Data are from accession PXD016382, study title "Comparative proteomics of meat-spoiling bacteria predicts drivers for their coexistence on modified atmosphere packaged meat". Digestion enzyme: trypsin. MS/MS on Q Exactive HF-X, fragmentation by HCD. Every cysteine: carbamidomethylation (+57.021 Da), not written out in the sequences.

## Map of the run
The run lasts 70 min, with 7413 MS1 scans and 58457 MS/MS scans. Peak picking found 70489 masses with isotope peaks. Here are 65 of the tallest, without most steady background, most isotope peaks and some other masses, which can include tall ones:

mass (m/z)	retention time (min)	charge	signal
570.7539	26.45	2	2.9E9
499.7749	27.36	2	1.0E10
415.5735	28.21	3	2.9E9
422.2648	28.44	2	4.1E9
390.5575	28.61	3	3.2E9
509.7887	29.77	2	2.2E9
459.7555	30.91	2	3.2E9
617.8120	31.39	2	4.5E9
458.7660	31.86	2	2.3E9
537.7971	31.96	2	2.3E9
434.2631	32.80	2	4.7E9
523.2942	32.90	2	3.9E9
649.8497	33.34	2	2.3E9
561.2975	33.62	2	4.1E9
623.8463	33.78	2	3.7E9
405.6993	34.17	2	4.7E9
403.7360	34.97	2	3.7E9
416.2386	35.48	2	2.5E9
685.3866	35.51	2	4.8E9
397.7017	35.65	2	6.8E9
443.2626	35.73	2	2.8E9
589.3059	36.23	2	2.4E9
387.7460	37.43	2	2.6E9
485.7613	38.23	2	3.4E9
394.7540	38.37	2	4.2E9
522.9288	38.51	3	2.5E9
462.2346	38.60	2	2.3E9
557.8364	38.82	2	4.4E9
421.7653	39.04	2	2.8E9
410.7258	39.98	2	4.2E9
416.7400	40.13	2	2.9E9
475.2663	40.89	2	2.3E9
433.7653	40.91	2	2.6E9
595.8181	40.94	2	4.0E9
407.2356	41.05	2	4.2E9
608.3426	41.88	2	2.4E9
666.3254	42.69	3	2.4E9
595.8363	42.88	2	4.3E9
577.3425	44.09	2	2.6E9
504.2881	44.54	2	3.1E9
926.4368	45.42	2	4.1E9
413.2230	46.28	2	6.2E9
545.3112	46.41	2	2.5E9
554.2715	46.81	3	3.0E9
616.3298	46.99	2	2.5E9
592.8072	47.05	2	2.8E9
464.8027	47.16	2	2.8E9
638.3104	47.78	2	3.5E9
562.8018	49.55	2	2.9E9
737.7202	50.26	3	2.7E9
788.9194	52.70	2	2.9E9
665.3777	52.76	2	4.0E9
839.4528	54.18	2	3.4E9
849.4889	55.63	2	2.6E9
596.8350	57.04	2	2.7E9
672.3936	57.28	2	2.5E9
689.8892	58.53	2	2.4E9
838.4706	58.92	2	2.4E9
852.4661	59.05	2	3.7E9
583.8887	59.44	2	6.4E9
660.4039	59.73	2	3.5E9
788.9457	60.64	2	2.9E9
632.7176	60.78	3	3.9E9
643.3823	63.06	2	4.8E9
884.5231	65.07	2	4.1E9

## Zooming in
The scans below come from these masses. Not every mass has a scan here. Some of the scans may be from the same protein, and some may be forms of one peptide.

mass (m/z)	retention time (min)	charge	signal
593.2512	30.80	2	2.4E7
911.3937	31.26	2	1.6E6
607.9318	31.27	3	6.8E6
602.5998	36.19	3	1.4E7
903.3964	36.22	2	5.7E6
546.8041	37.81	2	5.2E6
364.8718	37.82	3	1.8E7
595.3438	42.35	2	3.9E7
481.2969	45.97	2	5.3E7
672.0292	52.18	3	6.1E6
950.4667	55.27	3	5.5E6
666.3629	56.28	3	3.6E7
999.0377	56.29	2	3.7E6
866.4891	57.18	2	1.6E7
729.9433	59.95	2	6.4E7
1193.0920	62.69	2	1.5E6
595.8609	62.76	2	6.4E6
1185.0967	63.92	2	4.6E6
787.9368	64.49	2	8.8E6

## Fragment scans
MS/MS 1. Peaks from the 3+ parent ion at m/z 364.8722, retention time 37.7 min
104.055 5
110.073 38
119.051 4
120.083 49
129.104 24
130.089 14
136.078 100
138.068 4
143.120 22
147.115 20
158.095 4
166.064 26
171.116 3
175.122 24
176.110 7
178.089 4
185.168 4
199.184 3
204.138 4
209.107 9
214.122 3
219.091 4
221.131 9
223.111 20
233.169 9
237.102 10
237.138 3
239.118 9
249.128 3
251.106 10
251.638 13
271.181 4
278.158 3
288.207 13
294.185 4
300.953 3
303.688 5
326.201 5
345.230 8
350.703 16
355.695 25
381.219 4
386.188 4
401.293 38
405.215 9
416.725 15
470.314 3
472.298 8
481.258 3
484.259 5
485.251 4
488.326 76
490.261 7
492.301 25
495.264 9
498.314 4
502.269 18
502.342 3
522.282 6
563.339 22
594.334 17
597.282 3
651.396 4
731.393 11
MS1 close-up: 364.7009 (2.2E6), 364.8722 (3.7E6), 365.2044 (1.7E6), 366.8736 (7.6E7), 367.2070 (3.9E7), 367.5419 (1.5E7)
Interpretation: LFTHVNSFK, probability 99%
Peaks accounted for: imm. F 120.083 | imm. H 110.073 | y1-H2O+ 129.104 | y1+ 147.115 | y5+ 594.334 | y7++ 416.725 | y1-NH3+ 130.089 | y6+ 731.393 | a2+ 233.169 | y4+ 495.264 | y8++ 490.261 | internal-FTH 386.188 | y2+ 294.185 | y3+ 381.219 | b4-H2O+ 481.258

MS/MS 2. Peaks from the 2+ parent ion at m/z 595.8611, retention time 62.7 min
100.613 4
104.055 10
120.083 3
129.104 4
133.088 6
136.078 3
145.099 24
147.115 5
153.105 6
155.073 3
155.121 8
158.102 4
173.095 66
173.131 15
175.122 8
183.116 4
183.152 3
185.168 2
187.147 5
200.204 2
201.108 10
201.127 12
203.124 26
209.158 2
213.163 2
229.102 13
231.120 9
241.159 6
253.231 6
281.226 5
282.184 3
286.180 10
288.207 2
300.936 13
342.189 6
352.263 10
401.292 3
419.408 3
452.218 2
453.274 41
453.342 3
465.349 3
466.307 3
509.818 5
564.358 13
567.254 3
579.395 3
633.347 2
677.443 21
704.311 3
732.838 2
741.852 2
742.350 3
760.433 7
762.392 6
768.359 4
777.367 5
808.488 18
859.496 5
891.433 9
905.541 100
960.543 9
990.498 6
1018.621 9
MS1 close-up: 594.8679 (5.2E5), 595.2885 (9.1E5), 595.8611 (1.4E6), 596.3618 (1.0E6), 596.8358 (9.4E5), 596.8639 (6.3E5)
Interpretation: TALPMLYILR, probability 99%
Peaks accounted for: y7+ 905.541 | b2+ 173.095 | y7++ 453.274 | a2+ 145.099 | y5+ 677.443 | y6+ 808.488 | y4+ 564.358 | internal-PM 229.102 | internal-PM-CO 201.108 | imm. M 104.055 | b3+ 286.180 | y8+ 1018.621 | y1+ 175.122 | internal-LPM 342.189 | y8++ 509.818 | internal-ALP 282.184 | y3+ 401.292 | imm. Y 136.078 | y2+ 288.207

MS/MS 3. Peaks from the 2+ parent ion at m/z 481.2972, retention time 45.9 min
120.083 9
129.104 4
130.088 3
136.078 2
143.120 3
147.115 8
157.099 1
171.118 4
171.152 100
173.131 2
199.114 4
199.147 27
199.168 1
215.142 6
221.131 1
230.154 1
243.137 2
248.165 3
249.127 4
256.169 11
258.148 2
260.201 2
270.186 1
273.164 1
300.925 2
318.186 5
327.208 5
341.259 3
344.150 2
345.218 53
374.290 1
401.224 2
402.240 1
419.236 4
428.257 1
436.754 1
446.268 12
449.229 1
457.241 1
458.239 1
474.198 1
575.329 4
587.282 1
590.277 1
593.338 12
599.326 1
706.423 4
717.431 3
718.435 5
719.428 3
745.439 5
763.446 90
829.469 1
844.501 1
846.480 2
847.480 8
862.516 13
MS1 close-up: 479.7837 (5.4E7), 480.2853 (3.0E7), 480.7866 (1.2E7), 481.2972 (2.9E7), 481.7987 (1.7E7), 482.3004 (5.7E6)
Interpretation: VVGLFTPTK, probability 99%
Peaks accounted for: a2+ 171.152 | y7+ 763.446 | y3+ 345.218 | b2+ 199.147 | y8+ 862.516 | y5+ 593.338 | y4+ 446.268 | b3+ 256.169 | imm. F 120.083 | y1+ 147.115 | y7-H2O+ 745.439 | internal-GLF 318.186 | y3-H2O+ 327.208 | y6+ 706.423 | y5-H2O+ 575.329 | y1-H2O+ 129.104 | internal-GLFT 419.236 | internal-FT 249.127 | y2+ 248.165 | y1-NH3+ 130.088 | y4-H2O+ 428.257 | internal-VGL 270.186 | y8-H2O+ 844.501 | internal-FT-CO 221.131 | internal-VG 157.099 | y2-H2O+ 230.154

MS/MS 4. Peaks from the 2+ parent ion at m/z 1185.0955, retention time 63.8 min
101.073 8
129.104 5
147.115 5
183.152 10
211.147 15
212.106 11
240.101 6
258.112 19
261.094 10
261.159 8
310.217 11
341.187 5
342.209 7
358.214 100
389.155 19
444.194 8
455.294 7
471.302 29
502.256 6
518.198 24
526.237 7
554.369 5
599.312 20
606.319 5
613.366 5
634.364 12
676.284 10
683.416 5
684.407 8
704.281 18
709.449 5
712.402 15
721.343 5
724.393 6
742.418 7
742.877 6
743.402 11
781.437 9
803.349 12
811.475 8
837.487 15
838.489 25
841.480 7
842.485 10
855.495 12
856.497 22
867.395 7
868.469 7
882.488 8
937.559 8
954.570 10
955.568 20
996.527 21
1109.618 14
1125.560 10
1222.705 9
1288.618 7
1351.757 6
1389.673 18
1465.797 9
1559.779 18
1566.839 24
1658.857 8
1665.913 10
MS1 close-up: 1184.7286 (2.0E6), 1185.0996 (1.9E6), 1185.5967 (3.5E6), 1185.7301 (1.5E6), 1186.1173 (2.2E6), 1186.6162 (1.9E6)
Interpretation: MEQEWVTNELINTFYLPNK, probability 99%
Peaks accounted for: y3+ 358.214 | y4+ 471.302 | y13+ 1566.839 | b4+ 518.198 | y8+ 996.527 | internal-EQ 258.112 | b3+ 389.155 | b5+ 704.281 | internal-LP 211.147 | y9+ 1109.618 | y5+ 634.364 | b6+ 803.349 | internal-PN 212.106 | b2+ 261.094 | a5+ 676.284 | internal-LP-CO 183.152 | y14+ 1665.913 | y10+ 1222.705 | y12+ 1465.797 | y6+ 781.437 | y2+ 261.159 | imm. Q 101.073 | internal-QEW 444.194 | y7+ 882.488 | internal-NTFY 526.237 | y11+ 1351.757 | y12-H2O++ 724.393 | internal-EQ-H2O 240.101 | y1-H2O+ 129.104 | y1+ 147.115 | y3-NH3+ 341.187

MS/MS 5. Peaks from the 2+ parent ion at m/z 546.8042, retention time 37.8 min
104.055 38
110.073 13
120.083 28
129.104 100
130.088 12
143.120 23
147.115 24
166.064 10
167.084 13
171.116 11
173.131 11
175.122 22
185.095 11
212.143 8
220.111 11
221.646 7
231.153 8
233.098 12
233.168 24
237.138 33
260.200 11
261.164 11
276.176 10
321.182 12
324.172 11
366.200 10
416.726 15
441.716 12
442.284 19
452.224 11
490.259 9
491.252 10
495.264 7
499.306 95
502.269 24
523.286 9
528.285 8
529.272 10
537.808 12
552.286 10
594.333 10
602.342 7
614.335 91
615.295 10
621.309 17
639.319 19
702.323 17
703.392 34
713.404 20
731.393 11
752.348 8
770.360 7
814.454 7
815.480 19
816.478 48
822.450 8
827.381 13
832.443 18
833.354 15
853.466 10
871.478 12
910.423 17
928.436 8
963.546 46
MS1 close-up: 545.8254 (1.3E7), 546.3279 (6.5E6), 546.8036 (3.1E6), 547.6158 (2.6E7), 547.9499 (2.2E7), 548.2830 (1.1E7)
The same neutral mass as scan 1, in a different charge state and at about the same time. Recurring here: scan 1's y1+, y4+, y5+, y6+, y7++ and y8++.
Interpretation: LFTHVNSFK, probability 99%
Peaks accounted for: y1-H2O+ 129.104 | imm. F 120.083 | y1+ 147.115 | a2+ 233.168 | y7+ 832.443 | y7++ 416.726 | imm. H 110.073 | y1-NH3+ 130.088 | b2+ 261.164 | y6+ 731.393 | y5+ 594.333 | y6++ 366.200 | y2-H2O+ 276.176 | y8++ 490.259 | y4+ 495.264
Probably mixed in: VHSVESMGTVDGPGIR/3 at m/z 547.62, with y1+ 175.122 | b2+ 237.138 | b3+ 324.172 | y4+ 442.284 | y5+ 499.306 | b5+ 552.286 | y6+ 614.335 | b6+ 639.319 | y7+ 713.404 | b7+ 770.360 | y8+ 814.454 | b8+ 827.381 | y9+ 871.478 | b9+ 928.436

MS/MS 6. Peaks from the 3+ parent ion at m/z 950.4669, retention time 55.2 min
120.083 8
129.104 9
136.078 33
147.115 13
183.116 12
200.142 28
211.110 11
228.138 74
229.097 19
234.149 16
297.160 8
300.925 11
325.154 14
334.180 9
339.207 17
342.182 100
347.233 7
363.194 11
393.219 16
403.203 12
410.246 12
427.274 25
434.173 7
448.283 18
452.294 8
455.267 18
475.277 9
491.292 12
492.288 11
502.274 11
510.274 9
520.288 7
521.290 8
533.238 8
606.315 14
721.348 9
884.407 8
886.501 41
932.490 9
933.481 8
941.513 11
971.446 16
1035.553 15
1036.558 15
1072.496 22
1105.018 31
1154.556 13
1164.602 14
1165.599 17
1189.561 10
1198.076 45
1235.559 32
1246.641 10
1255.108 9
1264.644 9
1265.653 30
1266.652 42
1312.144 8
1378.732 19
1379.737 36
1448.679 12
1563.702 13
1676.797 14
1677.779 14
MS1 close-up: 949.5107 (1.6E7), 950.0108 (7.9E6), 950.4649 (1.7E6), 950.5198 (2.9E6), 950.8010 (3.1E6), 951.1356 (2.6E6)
Interpretation: LNNISVGDNFVLDNVYTSYDDKTDK, probability 99%
Peaks accounted for: b3+ 342.182 | b2+ 228.138 | y21++ 1198.076 | imm. Y 136.078 | y10+ 1235.559 | y19++ 1105.018 | a2+ 200.142 | a4+ 427.274 | y9+ 1072.496 | internal-NN 229.097 | b4+ 455.267 | y8+ 971.446 | y5+ 606.315 | y14+ 1676.797 | b3-NH3+ 325.154 | y20++ 1154.556 | y1+ 147.115 | y13+ 1563.702 | y12+ 1448.679 | y4+ 491.292 | b2-NH3+ 211.110 | y3+ 363.194 | y21-NH3++ 1189.561 | y6+ 721.348 | y1-H2O+ 129.104 | imm. F 120.083 | y7+ 884.407 | internal-GDNF 434.173

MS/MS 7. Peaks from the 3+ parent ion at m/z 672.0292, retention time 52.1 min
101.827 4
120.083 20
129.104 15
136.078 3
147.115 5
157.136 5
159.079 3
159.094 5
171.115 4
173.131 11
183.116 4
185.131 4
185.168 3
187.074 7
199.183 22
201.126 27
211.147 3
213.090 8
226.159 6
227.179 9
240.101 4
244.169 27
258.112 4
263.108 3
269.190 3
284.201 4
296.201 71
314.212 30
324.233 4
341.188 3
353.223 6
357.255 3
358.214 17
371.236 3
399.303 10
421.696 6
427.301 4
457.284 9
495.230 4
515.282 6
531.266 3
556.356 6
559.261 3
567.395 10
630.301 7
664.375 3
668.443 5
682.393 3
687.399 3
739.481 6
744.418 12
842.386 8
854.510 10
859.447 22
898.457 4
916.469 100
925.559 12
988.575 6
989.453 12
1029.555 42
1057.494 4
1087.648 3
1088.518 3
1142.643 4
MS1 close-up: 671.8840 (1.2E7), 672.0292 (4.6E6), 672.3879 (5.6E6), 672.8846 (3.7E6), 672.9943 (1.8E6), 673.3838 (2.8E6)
Interpretation: KPEQM[Oxidation]PDFVADATPLLPK isolated at M+1, probability 95%
Peaks accounted for: y2+ 244.169 | imm. F 120.083 | y1-H2O+ 129.104 | b8+ 989.453 | y8+ 854.510 | y5+ 567.395 | b7+ 842.386 | b5+ 630.301 | b2+ 226.159 | b7++ 421.696 | y7+ 739.481 | y6+ 668.443 | y1+ 147.115 | b8++ 495.230 | y5++ 284.201 | b9+ 1088.518 | y3+ 357.255

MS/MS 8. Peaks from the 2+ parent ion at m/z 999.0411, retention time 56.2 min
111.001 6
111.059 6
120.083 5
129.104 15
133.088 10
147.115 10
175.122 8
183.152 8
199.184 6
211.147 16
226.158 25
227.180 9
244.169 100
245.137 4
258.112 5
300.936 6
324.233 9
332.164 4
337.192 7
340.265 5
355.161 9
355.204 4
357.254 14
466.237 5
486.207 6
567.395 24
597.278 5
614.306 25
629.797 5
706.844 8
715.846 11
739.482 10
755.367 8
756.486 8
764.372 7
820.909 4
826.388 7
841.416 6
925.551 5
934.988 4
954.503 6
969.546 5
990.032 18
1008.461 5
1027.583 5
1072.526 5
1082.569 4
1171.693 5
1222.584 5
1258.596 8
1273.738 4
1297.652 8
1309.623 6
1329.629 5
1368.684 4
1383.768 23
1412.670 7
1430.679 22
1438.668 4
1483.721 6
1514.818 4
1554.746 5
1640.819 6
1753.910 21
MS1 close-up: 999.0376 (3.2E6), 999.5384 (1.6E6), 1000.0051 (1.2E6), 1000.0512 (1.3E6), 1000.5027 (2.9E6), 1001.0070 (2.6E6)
Interpretation: KPEQMPDFVADATPLLPK, probability 99%
Peaks accounted for: y2+ 244.169 | b2+ 226.158 | b5+ 614.306 | y5+ 567.395 | y13+ 1383.768 | b13+ 1430.679 | b16+ 1753.910 | prec-H2O++ 990.032 | internal-PL 211.147 | y1-H2O+ 129.104 | y3+ 357.254 | b13++ 715.846 | y1+ 147.115 | y7+ 739.482 | internal-LL 227.180 | internal-PLL 324.233 | internal-PL-CO 183.152 | b11+ 1258.596 | b13-H2O++ 706.844 | b14-H2O++ 755.367 | b3-H2O+ 337.192 | b7+ 826.388 | b14++ 764.372 | b13-H2O+ 1412.670 | internal-LL-CO 199.184 | b15+ 1640.819 | internal-PEQM 486.207 | b5-NH3+ 597.278 | y11+ 1171.693 | internal-EQ 258.112 | imm. F 120.083 | b9+ 1072.526 | y9+ 925.551 | b4-NH3+ 466.237 | b11++ 629.797 | b12+ 1329.629 | y14+ 1514.818 | y17++ 934.988 | b15++ 820.909 | b3+ 355.204
Probably mixed in: LMSLADASQQLSDSYTLR/2 at m/z 1000.01, with y1+ 175.122 | b2+ 245.137 | y7+ 841.416 | y8+ 954.503 | y9+ 1082.569 | y11+ 1297.652 | y13+ 1483.721

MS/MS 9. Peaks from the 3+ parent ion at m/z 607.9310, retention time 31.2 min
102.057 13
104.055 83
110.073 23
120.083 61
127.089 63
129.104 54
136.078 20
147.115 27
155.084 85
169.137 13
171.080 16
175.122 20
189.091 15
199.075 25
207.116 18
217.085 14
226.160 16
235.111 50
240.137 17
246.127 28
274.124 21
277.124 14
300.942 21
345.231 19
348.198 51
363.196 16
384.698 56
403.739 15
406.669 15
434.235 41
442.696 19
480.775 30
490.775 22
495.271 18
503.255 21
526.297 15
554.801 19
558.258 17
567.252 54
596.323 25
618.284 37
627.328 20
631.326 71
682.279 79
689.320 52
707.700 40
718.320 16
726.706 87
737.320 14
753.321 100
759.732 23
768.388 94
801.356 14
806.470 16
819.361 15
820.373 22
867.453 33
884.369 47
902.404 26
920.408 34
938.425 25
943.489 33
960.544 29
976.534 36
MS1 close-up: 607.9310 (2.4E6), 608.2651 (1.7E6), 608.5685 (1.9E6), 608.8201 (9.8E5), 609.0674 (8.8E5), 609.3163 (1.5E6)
Interpretation: ESFEKDTTMADGM[Oxidation]SEK, probability 90%
Peaks accounted for: y7+ 753.321 | imm. M 104.055 | y6+ 682.279 | imm. F 120.083 | y1-H2O+ 129.104 | y5+ 567.252 | y7-CH4SO+ 689.320 | y8+ 884.369 | y6-CH4SO+ 618.284 | b8-H2O+ 920.408 | y1+ 147.115 | b8+ 938.425 | b2-H2O+ 199.075 | y5-CH4SO+ 503.255 | b6-H2O+ 718.320 | y3+ 363.196 | a2+ 189.091 | b7-H2O+ 819.361 | b2+ 217.085 | a1+ 102.057

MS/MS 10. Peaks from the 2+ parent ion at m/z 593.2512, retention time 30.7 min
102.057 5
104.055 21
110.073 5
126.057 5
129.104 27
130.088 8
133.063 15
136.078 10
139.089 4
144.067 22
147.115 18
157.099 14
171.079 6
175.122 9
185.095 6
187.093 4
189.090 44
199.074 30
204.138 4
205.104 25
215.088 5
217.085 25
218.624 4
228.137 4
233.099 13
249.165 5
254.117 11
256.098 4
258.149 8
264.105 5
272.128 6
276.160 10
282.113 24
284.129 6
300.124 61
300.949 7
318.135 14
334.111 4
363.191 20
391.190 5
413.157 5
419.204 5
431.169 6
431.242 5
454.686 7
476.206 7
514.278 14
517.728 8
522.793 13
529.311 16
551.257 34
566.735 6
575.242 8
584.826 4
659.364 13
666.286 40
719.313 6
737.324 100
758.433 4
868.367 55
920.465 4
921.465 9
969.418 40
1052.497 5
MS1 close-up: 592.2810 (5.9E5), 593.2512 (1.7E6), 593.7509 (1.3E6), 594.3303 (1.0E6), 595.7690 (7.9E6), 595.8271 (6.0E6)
Interpretation: DTTMADGMSEK, probability 99%
Peaks accounted for: y7+ 737.324 | b3-H2O+ 300.124 | y8+ 868.367 | a2+ 189.090 | y6+ 666.286 | y9+ 969.418 | y5+ 551.257 | b2-H2O+ 199.074 | y1-H2O+ 129.104 | b2+ 217.085 | internal-TM-CO 205.104 | imm. M 104.055 | y3+ 363.191 | y1+ 147.115 | b3+ 318.135 | internal-TM 233.099 | y2+ 276.160 | y1-NH3+ 130.088 | y2-H2O+ 258.149 | y9-H2O++ 476.206 | y7-H2O+ 719.313 | b4-H2O+ 431.169 | internal-TM-H2O 215.088 | imm. E 102.057

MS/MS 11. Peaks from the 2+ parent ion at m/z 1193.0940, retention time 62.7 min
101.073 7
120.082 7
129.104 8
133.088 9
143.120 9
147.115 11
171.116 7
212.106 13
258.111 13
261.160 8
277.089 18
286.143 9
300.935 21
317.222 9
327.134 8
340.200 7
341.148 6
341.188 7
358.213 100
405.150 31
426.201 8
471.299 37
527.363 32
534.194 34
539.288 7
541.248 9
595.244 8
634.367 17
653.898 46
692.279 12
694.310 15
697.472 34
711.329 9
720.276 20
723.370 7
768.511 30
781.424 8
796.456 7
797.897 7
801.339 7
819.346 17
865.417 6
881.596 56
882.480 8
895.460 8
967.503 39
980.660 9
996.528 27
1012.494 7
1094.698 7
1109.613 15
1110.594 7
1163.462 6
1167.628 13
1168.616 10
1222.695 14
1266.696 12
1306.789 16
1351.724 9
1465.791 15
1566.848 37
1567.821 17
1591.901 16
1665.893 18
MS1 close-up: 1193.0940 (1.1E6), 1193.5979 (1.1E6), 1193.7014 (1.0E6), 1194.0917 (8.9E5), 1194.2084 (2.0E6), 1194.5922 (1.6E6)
Against scan 4, the neutral mass is about 16.00 Da heavier. Recurring here: that scan's y5+, y7+, y8+, y9+, y10+, y12+, y13+ and y14+. Shifted by that mass: that scan's b2+ to 277.089, b3+ to 405.150, b4+ to 534.194, b5+ to 720.276, b6+ to 819.346.
Interpretation: M[Oxidation]EQEWVTNELINTFYLPNK, probability 99%
Peaks accounted for: y3+ 358.213 | y4+ 471.299 | y13+ 1566.848 | b4+ 534.194 | b3+ 405.150 | y8+ 996.528 | b5+ 720.276 | y14+ 1665.893 | b2+ 277.089 | y5+ 634.367 | b6+ 819.346 | y12+ 1465.791 | y9+ 1109.613 | y10+ 1222.695 | internal-EQ 258.111 | internal-PN 212.106 | a5+ 692.279 | y1+ 147.115 | y7+ 882.480 | y1-H2O+ 129.104 | y2+ 261.160 | imm. F 120.082 | b6-H2O+ 801.339 | y3-H2O+ 340.200 | imm. Q 101.073 | y3-NH3+ 341.188 | b3-CH4SO+ 341.148

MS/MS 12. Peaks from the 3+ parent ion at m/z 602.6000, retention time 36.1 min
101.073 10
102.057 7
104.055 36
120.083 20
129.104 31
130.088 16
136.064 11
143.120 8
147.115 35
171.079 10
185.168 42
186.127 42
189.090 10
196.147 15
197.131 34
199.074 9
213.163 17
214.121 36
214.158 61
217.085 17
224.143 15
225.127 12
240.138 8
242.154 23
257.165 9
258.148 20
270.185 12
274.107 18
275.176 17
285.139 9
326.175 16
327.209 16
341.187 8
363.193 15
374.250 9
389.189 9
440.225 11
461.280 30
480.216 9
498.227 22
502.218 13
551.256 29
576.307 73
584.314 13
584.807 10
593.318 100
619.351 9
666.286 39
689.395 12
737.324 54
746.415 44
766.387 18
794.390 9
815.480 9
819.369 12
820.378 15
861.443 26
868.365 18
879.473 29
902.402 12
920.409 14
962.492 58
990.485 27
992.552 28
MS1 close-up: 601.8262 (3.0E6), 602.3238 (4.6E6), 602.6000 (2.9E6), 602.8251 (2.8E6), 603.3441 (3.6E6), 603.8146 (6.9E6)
Relative to scan 9, the neutral mass is about 15.99 Da lighter. The peaks in common include that scan's b2+, y1+ and y3+. Moved by the same mass: that scan's y5+ to 551.256, y6+ to 666.286, y7+ to 737.324, y8+ to 868.365.
Interpretation: ESFEKDTTMADGMSEK, probability 90%
Peaks accounted for: y7+ 737.324 | y6+ 666.286 | imm. M 104.055 | y1+ 147.115 | y1-H2O+ 129.104 | y5+ 551.256 | imm. F 120.083 | y2-H2O+ 258.148 | y8+ 868.365 | b2+ 217.085 | y1-NH3+ 130.088 | y3+ 363.193 | b8-H2O+ 920.409 | b7-H2O+ 819.369 | a2+ 189.090 | b2-H2O+ 199.074 | a1+ 102.057
Probably mixed in: NVIIM[Oxidation]SSQVAK/2 at m/z 603.34, with b2+ 214.121 | b3+ 327.209 | y6+ 619.351 | y7+ 766.387 | y8+ 879.473 | y9+ 992.552

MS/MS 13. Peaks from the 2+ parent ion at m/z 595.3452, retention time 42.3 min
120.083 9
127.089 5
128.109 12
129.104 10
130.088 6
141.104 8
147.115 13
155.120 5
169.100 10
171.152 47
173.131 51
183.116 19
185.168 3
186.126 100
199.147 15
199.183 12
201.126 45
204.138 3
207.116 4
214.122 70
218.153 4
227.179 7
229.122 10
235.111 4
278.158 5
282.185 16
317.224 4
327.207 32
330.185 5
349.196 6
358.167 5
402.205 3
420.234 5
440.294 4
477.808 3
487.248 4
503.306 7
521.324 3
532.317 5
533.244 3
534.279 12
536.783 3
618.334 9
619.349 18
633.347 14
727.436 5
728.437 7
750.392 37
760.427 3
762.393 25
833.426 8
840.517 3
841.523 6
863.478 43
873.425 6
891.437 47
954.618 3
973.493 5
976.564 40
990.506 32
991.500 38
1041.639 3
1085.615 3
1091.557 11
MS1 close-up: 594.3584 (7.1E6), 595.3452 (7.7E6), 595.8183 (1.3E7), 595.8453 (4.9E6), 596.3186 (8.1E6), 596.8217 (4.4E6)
Interpretation: NVIIMSSQVAK, probability 99%
Peaks accounted for: a2+ 186.126 | b2+ 214.122 | y2-NH3+ 201.126 | y8+ 863.478 | y9+ 976.564 | y7+ 750.392 | b3+ 327.207 | y6+ 619.349 | y1+ 147.115 | internal-II-CO 199.183 | y1-H2O+ 129.104 | internal-II 227.179 | y1-NH3+ 130.088 | y5+ 532.317 | y3+ 317.224 | b4+ 440.294 | y2+ 218.153 | internal-SSQV 402.205
Probably mixed in: VTVEEVNAAMK/2 at m/z 595.82, with y2+ 278.158 | y3+ 349.196 | y4+ 420.234 | y5+ 534.279 | y6+ 633.347 | y7+ 762.393 | y8+ 891.437 | y9+ 990.506 | y10+ 1091.557

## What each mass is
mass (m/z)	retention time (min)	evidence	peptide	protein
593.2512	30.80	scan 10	DTTMADGMSEK	ABC transporter permease (A0A1D2LMK8)
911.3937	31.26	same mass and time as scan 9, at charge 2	ESFEKDTTMADGM[Oxidation]SEK	ABC transporter permease (A0A1D2LMK8)
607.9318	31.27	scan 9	ESFEKDTTMADGM[Oxidation]SEK	ABC transporter permease (A0A1D2LMK8)
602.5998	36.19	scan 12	ESFEKDTTMADGMSEK	ABC transporter permease (A0A1D2LMK8)
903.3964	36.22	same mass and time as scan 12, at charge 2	ESFEKDTTMADGMSEK	ABC transporter permease (A0A1D2LMK8)
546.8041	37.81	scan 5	LFTHVNSFK	ABC transporter permease (A0A1D2LMK8)
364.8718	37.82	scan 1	LFTHVNSFK	ABC transporter permease (A0A1D2LMK8)
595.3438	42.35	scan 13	NVIIMSSQVAK	ABC transporter permease (A0A1D2LMK8)
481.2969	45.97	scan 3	VVGLFTPTK	ABC transporter permease (A0A1D2LMK8)
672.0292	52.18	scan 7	KPEQM[Oxidation]PDFVADATPLLPK isolated at M+1	ABC transporter permease (A0A1D2LMK8)
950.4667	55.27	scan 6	LNNISVGDNFVLDNVYTSYDDKTDK	ABC transporter permease (A0A1D2LMK8)
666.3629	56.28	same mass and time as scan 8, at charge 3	KPEQMPDFVADATPLLPK	ABC transporter permease (A0A1D2LMK8)
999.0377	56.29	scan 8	KPEQMPDFVADATPLLPK	ABC transporter permease (A0A1D2LMK8)
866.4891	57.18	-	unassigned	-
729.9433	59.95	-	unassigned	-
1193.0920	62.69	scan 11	M[Oxidation]EQEWVTNELINTFYLPNK	ABC transporter permease (A0A1D2LMK8)
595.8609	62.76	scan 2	TALPMLYILR	ABC transporter permease (A0A1D2LMK8)
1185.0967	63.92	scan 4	MEQEWVTNELINTFYLPNK	ABC transporter permease (A0A1D2LMK8)
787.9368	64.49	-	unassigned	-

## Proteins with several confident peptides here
- Scans 1, 2, 3, 4, 5, 6, 7, 8, 9, 10, 11, 12 and 13: 9 peptides of ABC transporter permease (BTBSAS_50134, A0A1D2LMK8). These scans cover residues 168-203, 207-224, 237-255, 267-282, 304-321 and 482-491 of its 499 residues.